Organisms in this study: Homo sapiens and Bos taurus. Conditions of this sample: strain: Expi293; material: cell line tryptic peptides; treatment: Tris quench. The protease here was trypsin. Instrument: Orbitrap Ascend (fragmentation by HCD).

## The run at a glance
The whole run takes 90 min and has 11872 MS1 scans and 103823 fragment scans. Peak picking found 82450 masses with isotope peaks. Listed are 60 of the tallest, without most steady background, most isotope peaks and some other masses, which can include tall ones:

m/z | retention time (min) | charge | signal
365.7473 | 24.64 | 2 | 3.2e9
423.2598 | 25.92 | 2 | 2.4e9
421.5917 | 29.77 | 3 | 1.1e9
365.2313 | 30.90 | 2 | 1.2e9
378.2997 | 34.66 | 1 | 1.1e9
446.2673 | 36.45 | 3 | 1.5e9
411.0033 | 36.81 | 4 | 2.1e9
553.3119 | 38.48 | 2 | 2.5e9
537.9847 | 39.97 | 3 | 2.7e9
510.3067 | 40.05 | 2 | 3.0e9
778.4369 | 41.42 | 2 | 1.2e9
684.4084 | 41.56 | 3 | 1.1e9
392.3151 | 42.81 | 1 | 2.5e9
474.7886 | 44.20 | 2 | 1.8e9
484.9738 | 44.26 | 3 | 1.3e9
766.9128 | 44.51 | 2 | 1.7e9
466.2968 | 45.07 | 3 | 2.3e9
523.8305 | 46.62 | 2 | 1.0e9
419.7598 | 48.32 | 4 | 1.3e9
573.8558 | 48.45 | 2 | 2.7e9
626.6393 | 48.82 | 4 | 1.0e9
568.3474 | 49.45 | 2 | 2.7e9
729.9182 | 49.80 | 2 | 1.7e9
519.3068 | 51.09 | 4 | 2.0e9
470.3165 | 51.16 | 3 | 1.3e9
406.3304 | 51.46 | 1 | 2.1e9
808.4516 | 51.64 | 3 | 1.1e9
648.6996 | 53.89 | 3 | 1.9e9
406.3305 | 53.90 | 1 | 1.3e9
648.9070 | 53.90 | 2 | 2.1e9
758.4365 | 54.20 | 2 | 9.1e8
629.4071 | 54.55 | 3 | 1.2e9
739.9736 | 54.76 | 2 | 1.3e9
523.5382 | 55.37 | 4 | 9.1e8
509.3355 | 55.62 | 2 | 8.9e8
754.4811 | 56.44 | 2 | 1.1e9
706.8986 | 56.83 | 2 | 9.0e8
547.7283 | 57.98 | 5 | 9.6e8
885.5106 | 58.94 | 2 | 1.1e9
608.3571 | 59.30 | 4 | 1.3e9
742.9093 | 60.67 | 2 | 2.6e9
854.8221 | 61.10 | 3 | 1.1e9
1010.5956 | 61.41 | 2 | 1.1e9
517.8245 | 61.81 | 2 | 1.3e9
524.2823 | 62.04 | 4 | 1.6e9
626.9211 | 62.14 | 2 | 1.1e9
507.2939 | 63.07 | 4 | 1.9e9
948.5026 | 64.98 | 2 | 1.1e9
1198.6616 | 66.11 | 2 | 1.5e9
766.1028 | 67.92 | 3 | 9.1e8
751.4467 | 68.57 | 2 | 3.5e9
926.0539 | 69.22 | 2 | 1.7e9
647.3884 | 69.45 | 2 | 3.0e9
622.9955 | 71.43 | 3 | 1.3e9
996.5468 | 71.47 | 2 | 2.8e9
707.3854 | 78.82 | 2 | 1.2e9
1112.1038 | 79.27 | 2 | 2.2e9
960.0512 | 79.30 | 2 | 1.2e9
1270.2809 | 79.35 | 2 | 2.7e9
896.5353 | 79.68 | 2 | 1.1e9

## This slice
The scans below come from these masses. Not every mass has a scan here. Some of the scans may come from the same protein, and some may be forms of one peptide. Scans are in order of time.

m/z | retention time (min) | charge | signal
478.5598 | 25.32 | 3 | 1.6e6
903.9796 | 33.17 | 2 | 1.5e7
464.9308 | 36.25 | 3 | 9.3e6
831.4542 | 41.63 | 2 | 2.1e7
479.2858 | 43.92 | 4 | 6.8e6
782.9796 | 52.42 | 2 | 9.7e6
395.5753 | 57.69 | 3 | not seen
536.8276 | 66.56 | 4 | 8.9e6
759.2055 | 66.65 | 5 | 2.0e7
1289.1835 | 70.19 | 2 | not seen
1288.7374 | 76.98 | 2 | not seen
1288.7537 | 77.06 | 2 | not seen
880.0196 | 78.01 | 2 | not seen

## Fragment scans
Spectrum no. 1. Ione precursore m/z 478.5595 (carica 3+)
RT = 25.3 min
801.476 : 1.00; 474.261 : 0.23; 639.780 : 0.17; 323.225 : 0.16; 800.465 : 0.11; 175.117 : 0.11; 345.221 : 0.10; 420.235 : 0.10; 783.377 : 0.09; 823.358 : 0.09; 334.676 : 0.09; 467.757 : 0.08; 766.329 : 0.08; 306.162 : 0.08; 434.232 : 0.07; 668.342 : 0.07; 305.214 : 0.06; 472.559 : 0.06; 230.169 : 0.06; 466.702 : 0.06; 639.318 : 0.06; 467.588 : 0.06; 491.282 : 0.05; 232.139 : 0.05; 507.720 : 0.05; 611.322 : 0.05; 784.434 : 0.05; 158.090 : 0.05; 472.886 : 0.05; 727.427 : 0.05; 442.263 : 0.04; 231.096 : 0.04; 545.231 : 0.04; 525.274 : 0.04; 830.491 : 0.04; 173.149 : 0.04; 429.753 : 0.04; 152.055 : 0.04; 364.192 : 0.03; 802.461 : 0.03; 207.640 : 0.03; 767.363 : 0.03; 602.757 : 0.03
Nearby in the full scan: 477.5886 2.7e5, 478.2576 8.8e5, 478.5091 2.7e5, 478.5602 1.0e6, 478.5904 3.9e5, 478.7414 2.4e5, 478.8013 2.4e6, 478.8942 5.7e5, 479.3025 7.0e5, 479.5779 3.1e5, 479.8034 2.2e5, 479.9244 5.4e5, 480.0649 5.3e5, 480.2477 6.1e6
Fragment assignments: 175.117 [y(1)] | 232.139 [y(2)] | 345.221 [y(3)] | 474.261 [y(4)] | 611.322 [y(5)] | 306.162 [y(5)^2] | 668.342 [y(6)] | 334.676 [y(6)^2] | 783.377 [y(7)] | 507.720 [y(9)^2] | 420.235 [b(1)] | 491.282 [b(2)] | 766.329 [b(4)] | 823.358 [b(5)] | 545.231 [b(7)^2] | 158.090 [y(1)-NH3] | 472.559 [precursor-H2O^3] | 472.886 [precursor-NH3^3] | 305.214 [tag ion]
Leading candidate: (tmtpro)-DAC(cam)DGHEIGR
Confidence: 99%
Other possibilities: none
Source protein: Nuclear pore complex protein Nup205 (NUP205, Q92621)

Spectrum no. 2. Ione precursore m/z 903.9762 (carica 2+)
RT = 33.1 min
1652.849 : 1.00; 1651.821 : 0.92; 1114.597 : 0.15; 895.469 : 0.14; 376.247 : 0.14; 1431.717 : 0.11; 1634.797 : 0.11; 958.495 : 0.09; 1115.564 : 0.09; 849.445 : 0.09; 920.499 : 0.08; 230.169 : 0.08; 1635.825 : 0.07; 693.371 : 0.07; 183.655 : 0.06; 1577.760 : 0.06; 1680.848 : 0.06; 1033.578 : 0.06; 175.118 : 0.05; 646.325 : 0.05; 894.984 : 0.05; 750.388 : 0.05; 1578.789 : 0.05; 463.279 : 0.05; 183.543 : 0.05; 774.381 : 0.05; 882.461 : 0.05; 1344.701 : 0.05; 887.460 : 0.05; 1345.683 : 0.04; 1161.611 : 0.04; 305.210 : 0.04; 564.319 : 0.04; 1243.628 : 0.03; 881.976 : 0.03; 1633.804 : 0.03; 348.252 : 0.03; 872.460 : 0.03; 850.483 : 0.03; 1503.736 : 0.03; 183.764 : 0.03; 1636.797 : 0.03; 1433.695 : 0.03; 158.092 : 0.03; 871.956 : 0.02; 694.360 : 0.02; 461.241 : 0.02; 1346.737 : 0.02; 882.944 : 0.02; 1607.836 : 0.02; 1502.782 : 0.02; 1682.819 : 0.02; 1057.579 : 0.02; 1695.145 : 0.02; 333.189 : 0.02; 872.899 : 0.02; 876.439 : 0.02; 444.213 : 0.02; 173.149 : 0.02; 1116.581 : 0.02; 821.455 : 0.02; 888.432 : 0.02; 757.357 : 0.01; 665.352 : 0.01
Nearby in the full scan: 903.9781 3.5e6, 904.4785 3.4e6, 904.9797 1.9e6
Fragment assignments: 175.118 [y(1)] | 333.189 [y(3)] | 461.241 [y(4)] | 646.325 [y(6)] | 774.381 [y(7)] | 887.460 [y(8)] | 958.495 [y(9)] | 1057.579 [y(10)] | 1114.597 [y(11)] | 1243.628 [y(12)] | 1344.701 [y(13)] | 1431.717 [y(14)] | 376.247 [b(1)] | 463.279 [b(2)] | 564.319 [b(3)] | 693.371 [b(4)] | 750.388 [b(5)] | 849.445 [b(6)] | 920.499 [b(7)] | 1033.578 [b(8)] | 1346.737 [b(11)] | 158.092 [y(1)-NH3] | 444.213 [y(4)-NH3] | 757.357 [y(7)-NH3] | 348.252 [a(1)] | 894.984 [precursor-H2O^2] | 895.469 [precursor-NH3^2] | 305.210 [tag ion]
Leading candidate: (tmtpro)-ASTEGVAIQGQQGTR
Confidence: 99%
Other possibilities: none
Source protein: Nuclear pore complex protein Nup205 (NUP205, Q92621)

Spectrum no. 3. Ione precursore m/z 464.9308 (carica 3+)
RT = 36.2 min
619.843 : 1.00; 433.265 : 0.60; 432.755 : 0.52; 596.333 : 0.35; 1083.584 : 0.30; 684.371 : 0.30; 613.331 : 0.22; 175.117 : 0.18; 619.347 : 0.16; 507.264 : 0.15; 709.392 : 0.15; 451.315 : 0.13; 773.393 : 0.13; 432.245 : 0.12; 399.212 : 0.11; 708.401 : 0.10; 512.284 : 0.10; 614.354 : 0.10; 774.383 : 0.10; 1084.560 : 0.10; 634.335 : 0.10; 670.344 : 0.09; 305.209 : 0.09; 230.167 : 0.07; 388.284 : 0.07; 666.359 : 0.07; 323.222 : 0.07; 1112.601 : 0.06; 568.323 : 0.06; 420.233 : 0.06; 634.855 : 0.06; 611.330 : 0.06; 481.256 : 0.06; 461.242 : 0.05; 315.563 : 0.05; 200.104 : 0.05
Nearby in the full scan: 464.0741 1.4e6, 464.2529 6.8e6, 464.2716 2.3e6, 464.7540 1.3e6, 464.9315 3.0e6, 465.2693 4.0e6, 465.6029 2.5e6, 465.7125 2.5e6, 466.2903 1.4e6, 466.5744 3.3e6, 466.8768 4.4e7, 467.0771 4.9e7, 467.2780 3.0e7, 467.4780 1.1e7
Fragment assignments: 175.117 [y(1)] | 399.212 [y(3)] | 200.104 [y(3)^2] | 512.284 [y(4)] | 613.331 [y(5)] | 684.371 [y(6)] | 433.265 [b(1)] | 596.333 [b(2)] | 666.359 [y(6)-H2O] | 305.209 [tag ion]
Leading candidate: (tmtpro)-QYIATIHSR
Confidence: 99%
Other possibilities: none
Source protein: Nuclear pore complex protein Nup205 (NUP205, Q92621)

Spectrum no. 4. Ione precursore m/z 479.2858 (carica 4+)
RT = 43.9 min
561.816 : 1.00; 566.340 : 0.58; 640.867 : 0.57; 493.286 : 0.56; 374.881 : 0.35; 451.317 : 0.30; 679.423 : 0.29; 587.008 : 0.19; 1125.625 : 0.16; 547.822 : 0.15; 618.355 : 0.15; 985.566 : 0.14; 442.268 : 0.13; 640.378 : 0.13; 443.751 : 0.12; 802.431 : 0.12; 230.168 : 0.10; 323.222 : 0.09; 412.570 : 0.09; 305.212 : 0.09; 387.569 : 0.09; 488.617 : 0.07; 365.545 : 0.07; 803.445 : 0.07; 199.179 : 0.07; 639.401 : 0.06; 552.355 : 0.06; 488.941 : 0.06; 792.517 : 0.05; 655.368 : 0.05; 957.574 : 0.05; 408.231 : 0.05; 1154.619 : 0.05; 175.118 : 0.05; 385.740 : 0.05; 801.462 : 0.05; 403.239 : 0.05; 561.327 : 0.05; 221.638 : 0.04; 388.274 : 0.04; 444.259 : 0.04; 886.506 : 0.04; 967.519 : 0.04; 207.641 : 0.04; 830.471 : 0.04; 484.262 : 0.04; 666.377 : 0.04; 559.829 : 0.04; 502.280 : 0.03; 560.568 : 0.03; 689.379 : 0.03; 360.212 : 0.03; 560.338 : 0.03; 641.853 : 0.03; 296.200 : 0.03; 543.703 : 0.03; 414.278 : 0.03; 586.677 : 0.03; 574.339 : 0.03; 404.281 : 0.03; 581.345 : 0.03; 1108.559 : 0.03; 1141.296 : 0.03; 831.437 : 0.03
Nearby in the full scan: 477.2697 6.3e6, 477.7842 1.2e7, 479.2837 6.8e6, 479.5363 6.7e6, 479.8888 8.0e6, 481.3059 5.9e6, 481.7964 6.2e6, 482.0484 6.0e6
Fragment assignments: 451.317 [y(1)] | 566.340 [y(2)] | 679.423 [y(3)] | 792.517 [y(4)] | 408.231 [b(4)^2] | 886.506 [b(5)] | 443.751 [b(5)^2] | 985.566 [b(6)] | 493.286 [b(6)^2] | 561.816 [b(7)^2] | 374.881 [b(7)^3] | 618.355 [b(8)^2] | 412.570 [b(8)^3] | 488.617 [b(10)^3] | 666.377 [b(9)-NH3^2] | 957.574 [a(6)] | 305.212 [tag ion]
Leading candidate: (tmtpro)-RQPEAVHLLDK(tmtpro)
Confidence: 99%
Other possibilities: none
Source protein: Nuclear pore complex protein Nup205 (NUP205, Q92621)

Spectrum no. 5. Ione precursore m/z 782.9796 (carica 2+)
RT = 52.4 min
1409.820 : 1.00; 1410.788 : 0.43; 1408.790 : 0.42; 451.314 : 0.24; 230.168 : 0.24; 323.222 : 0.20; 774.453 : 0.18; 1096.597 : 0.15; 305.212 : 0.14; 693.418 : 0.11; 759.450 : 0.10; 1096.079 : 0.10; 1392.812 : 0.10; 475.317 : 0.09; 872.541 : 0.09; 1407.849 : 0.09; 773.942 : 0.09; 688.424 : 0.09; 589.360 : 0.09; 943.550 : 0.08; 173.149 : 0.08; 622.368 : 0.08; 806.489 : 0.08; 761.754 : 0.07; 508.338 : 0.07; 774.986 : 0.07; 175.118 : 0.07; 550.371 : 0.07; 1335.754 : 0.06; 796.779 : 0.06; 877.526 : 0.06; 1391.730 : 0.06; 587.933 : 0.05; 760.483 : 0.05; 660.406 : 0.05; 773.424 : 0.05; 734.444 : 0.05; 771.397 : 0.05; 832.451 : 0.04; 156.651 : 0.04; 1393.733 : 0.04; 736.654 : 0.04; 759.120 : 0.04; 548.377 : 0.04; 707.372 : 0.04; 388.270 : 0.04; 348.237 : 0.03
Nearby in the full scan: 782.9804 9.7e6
Fragment assignments: 451.314 [y(1)] | 508.338 [y(2)] | 622.368 [y(3)] | 693.418 [y(4)] | 806.489 [y(5)] | 877.526 [y(6)] | 475.317 [b(2)] | 589.360 [b(3)] | 688.424 [b(4)] | 759.450 [b(5)] | 872.541 [b(6)] | 774.453 [precursor-NH3^2] | 305.212 [tag ion]
Leading candidate: (tmtpro)-GINVALANGK(tmtpro)
Confidence: 99%
Other possibilities: none
Source protein: Protein FAM3C (FAM3C, Q92520)

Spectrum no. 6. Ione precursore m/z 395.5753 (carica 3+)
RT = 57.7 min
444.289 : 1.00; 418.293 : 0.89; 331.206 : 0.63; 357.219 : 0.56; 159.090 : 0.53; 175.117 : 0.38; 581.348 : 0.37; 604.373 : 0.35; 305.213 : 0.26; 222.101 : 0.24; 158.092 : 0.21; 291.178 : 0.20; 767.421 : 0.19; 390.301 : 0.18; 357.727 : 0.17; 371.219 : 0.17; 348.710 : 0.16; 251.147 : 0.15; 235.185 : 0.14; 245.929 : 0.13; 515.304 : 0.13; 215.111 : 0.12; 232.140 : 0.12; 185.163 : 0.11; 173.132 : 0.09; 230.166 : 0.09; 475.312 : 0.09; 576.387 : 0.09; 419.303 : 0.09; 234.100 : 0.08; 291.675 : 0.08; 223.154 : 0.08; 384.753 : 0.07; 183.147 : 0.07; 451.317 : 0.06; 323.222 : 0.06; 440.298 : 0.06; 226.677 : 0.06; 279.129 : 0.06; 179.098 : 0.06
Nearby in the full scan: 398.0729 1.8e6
Fragment assignments: 175.117 [y(1)] | 232.140 [y(2)] | 331.206 [y(3)] | 444.289 [y(4)] | 581.348 [y(5)] | 291.178 [y(5)^2] | 767.421 [y(6)] | 418.293 [b(1)] | 604.373 [b(2)] | 371.219 [b(3)^2] | 158.092 [y(1)-NH3] | 215.111 [y(2)-NH3] | 390.301 [a(1)] | 223.154 [int(HL-CO)] | 251.147 [int(HL)] | 159.090 [W immonium] | 305.213 [tag ion]
Leading candidate: (tmtpro)-LWHLVGR
Confidence: 99%
Other possibilities: none
Source protein: tRNA (34-2'-O)-methyltransferase regulator WDR6 (WDR6, Q9NNW5)

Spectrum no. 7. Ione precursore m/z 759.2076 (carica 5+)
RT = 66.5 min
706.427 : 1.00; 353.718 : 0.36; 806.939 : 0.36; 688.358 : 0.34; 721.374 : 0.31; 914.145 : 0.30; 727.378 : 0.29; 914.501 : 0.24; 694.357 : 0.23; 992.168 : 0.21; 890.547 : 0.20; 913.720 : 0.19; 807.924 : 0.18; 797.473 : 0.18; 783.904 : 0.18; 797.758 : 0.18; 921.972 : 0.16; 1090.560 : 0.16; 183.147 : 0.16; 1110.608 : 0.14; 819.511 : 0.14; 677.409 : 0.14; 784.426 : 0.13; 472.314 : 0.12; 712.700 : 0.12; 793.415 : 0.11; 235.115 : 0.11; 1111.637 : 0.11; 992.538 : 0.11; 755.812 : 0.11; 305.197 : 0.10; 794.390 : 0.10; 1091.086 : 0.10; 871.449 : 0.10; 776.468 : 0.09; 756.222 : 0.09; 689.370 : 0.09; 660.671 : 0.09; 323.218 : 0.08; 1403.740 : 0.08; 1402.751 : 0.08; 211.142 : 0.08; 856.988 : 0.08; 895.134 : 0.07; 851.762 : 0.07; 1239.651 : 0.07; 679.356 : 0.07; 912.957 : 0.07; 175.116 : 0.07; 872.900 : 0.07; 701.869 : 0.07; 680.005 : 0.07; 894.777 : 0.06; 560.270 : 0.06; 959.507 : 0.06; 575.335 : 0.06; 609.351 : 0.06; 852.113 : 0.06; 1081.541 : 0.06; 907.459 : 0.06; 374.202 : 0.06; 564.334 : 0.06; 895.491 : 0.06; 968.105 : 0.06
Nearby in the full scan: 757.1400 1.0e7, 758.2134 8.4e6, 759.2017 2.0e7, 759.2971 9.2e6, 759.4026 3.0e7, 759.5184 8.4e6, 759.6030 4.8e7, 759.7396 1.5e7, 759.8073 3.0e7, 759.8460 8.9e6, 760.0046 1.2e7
Fragment assignments: none
Leading candidate: no peptide assigned

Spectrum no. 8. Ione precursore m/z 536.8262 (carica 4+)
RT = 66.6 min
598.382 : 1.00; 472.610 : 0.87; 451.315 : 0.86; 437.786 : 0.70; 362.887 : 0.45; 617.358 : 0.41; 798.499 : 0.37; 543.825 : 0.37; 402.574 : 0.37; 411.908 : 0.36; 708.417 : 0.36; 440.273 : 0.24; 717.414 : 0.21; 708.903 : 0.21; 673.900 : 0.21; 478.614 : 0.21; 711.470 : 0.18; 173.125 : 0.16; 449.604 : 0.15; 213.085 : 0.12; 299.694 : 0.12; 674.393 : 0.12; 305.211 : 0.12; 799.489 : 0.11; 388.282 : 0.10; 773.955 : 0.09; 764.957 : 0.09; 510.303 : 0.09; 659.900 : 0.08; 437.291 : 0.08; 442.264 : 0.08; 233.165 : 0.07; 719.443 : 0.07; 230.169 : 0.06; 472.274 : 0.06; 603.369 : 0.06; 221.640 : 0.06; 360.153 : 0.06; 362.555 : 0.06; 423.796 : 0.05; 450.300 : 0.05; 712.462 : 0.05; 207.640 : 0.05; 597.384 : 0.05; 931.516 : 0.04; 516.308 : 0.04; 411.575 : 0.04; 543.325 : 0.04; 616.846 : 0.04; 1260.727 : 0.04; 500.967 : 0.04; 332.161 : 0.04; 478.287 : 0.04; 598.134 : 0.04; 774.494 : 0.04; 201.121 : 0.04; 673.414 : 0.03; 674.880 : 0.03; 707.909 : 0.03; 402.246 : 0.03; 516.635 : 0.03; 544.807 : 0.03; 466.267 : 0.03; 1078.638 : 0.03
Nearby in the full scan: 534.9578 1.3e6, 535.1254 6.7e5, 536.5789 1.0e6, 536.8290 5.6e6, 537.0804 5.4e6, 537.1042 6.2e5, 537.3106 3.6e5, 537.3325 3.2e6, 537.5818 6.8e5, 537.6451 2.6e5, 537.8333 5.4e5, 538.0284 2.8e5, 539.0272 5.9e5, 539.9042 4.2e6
Fragment assignments: 451.315 [y(1)] | 598.382 [y(2)] | 299.694 [y(2)^2] | 711.470 [y(3)] | 798.499 [y(4)] | 442.264 [b(1)] | 221.640 [b(1)^2] | 437.786 [b(2)^2] | 543.825 [b(4)^2] | 362.887 [b(4)^3] | 617.358 [b(5)^2] | 411.908 [b(5)^3] | 673.900 [b(6)^2] | 449.604 [b(6)^3] | 717.414 [b(7)^2] | 478.614 [b(7)^3] | 773.955 [b(8)^2] | 516.308 [b(8)^3] | 708.417 [b(7)-H2O^2] | 708.903 [b(7)-NH3^2] | 764.957 [b(8)-H2O^2] | 173.125 [int(IS-CO)] | 201.121 [int(IS)] | 213.085 [int(PD)] | 360.153 [int(PDF)] | 305.211 [tag ion]
Leading candidate: (tmtpro)-HK(tmtpro)PDFISLFK(tmtpro)
Confidence: 99%
Other possibilities: none
Source protein: Nuclear pore complex protein Nup205 (NUP205, Q92621)

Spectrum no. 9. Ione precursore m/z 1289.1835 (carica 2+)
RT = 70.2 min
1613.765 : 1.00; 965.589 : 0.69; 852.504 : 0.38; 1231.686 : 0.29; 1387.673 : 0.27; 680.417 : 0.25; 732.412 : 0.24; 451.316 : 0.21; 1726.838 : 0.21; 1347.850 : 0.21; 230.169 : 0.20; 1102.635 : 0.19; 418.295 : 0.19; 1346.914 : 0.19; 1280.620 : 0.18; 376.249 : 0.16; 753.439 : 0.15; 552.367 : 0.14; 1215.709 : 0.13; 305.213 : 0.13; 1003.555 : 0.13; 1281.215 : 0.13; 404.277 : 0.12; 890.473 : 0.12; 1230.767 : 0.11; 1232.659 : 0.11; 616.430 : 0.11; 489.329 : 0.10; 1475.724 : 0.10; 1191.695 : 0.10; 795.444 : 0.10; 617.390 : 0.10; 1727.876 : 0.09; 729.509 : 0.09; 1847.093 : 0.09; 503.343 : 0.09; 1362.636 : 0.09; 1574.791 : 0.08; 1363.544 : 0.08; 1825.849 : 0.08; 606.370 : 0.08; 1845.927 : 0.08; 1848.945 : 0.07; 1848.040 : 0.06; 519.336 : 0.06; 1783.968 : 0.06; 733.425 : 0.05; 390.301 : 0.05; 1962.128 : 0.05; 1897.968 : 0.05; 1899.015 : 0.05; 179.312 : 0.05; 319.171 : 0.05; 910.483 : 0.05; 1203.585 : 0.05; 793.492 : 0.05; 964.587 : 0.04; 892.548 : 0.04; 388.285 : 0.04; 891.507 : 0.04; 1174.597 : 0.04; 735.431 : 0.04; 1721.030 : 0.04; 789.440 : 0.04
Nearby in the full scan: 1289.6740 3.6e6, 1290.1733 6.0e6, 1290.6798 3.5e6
Fragment assignments: 451.316 [y(1)] | 552.367 [y(2)] | 680.417 [y(4)] | 795.444 [y(5)] | 910.483 [y(6)] | 1174.597 [y(8)] | 1362.636 [y(10)] | 1475.724 [y(11)] | 1574.791 [y(12)] | 1845.927 [y(15)] | 376.249 [b(1)] | 489.329 [b(2)] | 617.390 [b(3)] | 732.412 [b(4)] | 789.440 [b(5)] | 890.473 [b(6)] | 1003.555 [b(7)] | 1102.635 [b(8)] | 1215.709 [b(9)] | 1897.968 [b(15)] | 606.370 [y(3)-NH3] | 305.213 [tag ion]
Leading candidate: (tmtpro)-AIQDGTIVLMGTYDDGATK(tmtpro)
Confidence: 99%
Other possibilities: none
Source protein: Protein FAM3C (FAM3C, Q92520)
Probable second peptide in the scan: (tmtpro)-ITSFVIPEPSPTSQTIQEGSR (2+, m/z 1289.67): 319.171 [y(3)] | 753.439 [b(4)] | 852.504 [b(5)] | 965.589 [b(6)] | 1203.585 [y(11)] | 1387.673 [y(13)] | 1613.765 [y(15)] | 1726.838 [y(16)]

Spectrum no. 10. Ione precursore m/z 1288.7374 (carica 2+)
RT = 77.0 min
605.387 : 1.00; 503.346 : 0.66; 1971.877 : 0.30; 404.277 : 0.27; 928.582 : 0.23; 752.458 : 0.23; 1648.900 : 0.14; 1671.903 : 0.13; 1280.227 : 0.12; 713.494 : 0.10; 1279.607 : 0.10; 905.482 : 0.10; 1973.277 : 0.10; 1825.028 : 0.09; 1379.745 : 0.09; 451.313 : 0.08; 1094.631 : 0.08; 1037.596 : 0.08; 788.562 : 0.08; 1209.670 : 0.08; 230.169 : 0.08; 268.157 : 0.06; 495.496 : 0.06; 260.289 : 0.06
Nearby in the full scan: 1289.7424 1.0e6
Fragment assignments: 451.313 [y(1)] | 605.387 [y(3)] | 752.458 [y(4)] | 1094.631 [y(7)] | 1209.670 [y(8)] | 1379.745 [y(10)] | 1648.900 [y(13)] | 1037.596 [y(17)^2] | 404.277 [b(1)] | 503.346 [b(2)] | 713.494 [b(4)] | 928.582 [b(6)] | 1825.028 [b(15)] | 1280.227 [precursor-NH3^2]
Leading candidate: (tmtpro)-VVPINTPTAAVDQTLFPGK(tmtpro)
Confidence: 99%
Other possibilities: none
Source protein: tRNA (34-2'-O)-methyltransferase regulator WDR6 (WDR6, Q9NNW5)

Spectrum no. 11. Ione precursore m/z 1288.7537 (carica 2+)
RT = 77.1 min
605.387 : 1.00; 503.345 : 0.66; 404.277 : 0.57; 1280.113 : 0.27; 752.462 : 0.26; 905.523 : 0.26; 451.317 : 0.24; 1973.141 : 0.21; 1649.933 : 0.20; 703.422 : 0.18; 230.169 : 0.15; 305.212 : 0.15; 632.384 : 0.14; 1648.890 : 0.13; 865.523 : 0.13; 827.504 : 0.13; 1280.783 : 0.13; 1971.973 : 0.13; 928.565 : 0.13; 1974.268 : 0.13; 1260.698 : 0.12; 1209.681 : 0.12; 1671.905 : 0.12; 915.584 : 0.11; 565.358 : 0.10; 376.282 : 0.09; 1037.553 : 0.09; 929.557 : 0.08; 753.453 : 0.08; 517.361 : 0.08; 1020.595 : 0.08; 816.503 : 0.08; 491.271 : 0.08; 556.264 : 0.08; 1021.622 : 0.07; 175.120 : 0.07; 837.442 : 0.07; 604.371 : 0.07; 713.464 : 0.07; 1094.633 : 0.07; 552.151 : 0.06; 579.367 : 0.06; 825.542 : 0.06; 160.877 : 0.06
Same precursor as scan 10 and at about the same time. Recurring here: scan 10's b(2), b(6), y(1), y(3), y(4), y(7), y(8) and y(13).
Fragment assignments: 451.317 [y(1)] | 605.387 [y(3)] | 752.462 [y(4)] | 865.523 [y(5)] | 1094.633 [y(7)] | 1209.681 [y(8)] | 1648.890 [y(13)] | 1037.553 [y(17)^2] | 404.277 [b(1)] | 503.345 [b(2)] | 928.565 [b(6)] | 376.282 [a(1)] | 305.212 [tag ion]
Leading candidate: (tmtpro)-VVPINTPTAAVDQTLFPGK(tmtpro)
Confidence: 90%
Other possibilities: none
Source protein: tRNA (34-2'-O)-methyltransferase regulator WDR6 (WDR6, Q9NNW5)

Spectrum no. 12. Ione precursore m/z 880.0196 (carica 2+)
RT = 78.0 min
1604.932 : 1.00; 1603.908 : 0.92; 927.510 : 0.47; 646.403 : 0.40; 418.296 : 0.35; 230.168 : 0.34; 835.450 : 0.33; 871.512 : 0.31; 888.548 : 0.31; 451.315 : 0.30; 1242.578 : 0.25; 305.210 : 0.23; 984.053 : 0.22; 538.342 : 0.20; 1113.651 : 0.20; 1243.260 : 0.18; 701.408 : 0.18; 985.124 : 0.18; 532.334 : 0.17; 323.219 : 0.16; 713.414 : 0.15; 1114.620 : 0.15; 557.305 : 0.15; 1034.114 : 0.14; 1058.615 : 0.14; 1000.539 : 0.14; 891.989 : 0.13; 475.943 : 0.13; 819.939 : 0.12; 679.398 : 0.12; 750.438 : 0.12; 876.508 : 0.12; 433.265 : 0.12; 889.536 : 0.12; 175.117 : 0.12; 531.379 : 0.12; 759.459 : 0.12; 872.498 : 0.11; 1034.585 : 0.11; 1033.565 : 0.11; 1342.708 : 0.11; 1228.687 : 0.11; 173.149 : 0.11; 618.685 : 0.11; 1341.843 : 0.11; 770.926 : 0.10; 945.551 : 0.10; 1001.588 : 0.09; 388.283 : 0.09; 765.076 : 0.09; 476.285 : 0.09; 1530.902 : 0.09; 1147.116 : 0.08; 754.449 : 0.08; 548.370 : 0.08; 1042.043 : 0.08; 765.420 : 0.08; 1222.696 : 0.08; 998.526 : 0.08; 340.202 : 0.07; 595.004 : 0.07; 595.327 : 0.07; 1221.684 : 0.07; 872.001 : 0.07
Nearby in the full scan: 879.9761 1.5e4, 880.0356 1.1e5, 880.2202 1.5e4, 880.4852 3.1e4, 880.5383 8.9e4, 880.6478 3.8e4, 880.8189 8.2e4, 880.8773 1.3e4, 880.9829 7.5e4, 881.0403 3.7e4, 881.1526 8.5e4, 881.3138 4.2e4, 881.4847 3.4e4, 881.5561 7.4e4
Fragment assignments: 451.315 [y(1)] | 538.342 [y(2)] | 701.408 [y(3)] | 871.512 [y(5)] | 1000.539 [y(6)] | 1113.651 [y(7)] | 418.296 [b(1)] | 531.379 [b(2)] | 646.403 [b(3)] | 945.551 [b(6)] | 1058.615 [b(7)] | 1221.684 [b(8)] | 305.210 [tag ion] | 1222.696 [b(8)+i]
Leading candidate: (tmtpro)-LLDIEGLYSK(tmtpro)
Confidence: 99%
Other possibilities: none
Source protein: Nuclear pore complex protein Nup205 (NUP205, Q92621)

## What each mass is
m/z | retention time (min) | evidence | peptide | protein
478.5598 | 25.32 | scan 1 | (tmtpro)-DAC(cam)DGHEIGR | NUP205
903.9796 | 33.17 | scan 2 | (tmtpro)-ASTEGVAIQGQQGTR | NUP205
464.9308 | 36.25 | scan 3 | (tmtpro)-QYIATIHSR | NUP205
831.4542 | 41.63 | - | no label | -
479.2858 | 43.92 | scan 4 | (tmtpro)-RQPEAVHLLDK(tmtpro) | NUP205
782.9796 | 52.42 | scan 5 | (tmtpro)-GINVALANGK(tmtpro) | FAM3C
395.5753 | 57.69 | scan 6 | (tmtpro)-LWHLVGR | WDR6
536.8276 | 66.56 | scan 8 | (tmtpro)-HK(tmtpro)PDFISLFK(tmtpro) | NUP205
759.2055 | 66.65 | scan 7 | no label | -
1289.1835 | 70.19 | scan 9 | (tmtpro)-AIQDGTIVLMGTYDDGATK(tmtpro) | FAM3C
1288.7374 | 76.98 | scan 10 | (tmtpro)-VVPINTPTAAVDQTLFPGK(tmtpro) | WDR6
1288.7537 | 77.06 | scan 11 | (tmtpro)-VVPINTPTAAVDQTLFPGK(tmtpro) | WDR6
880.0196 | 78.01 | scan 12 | (tmtpro)-LLDIEGLYSK(tmtpro) | NUP205

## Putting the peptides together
- Scans 1, 2, 3, 4, 8 and 12: 6 peptides of Nuclear pore complex protein Nup205 (NUP205, Q92621). These scans cover residues 31-41, 46-55, 70-84, 305-313, 1484-1493 and 1979-1988 of its 2012 residues.
- Scans 5 and 9: 2 peptides of Protein FAM3C (FAM3C, Q92520). These scans cover residues 103-112 and 138-156 of its 227 residues.
- Scans 6, 10 and 11: 2 peptides of tRNA (34-2'-O)-methyltransferase regulator WDR6 (WDR6, Q9NNW5). These scans cover residues 324-330 and 419-437 of its 1121 residues.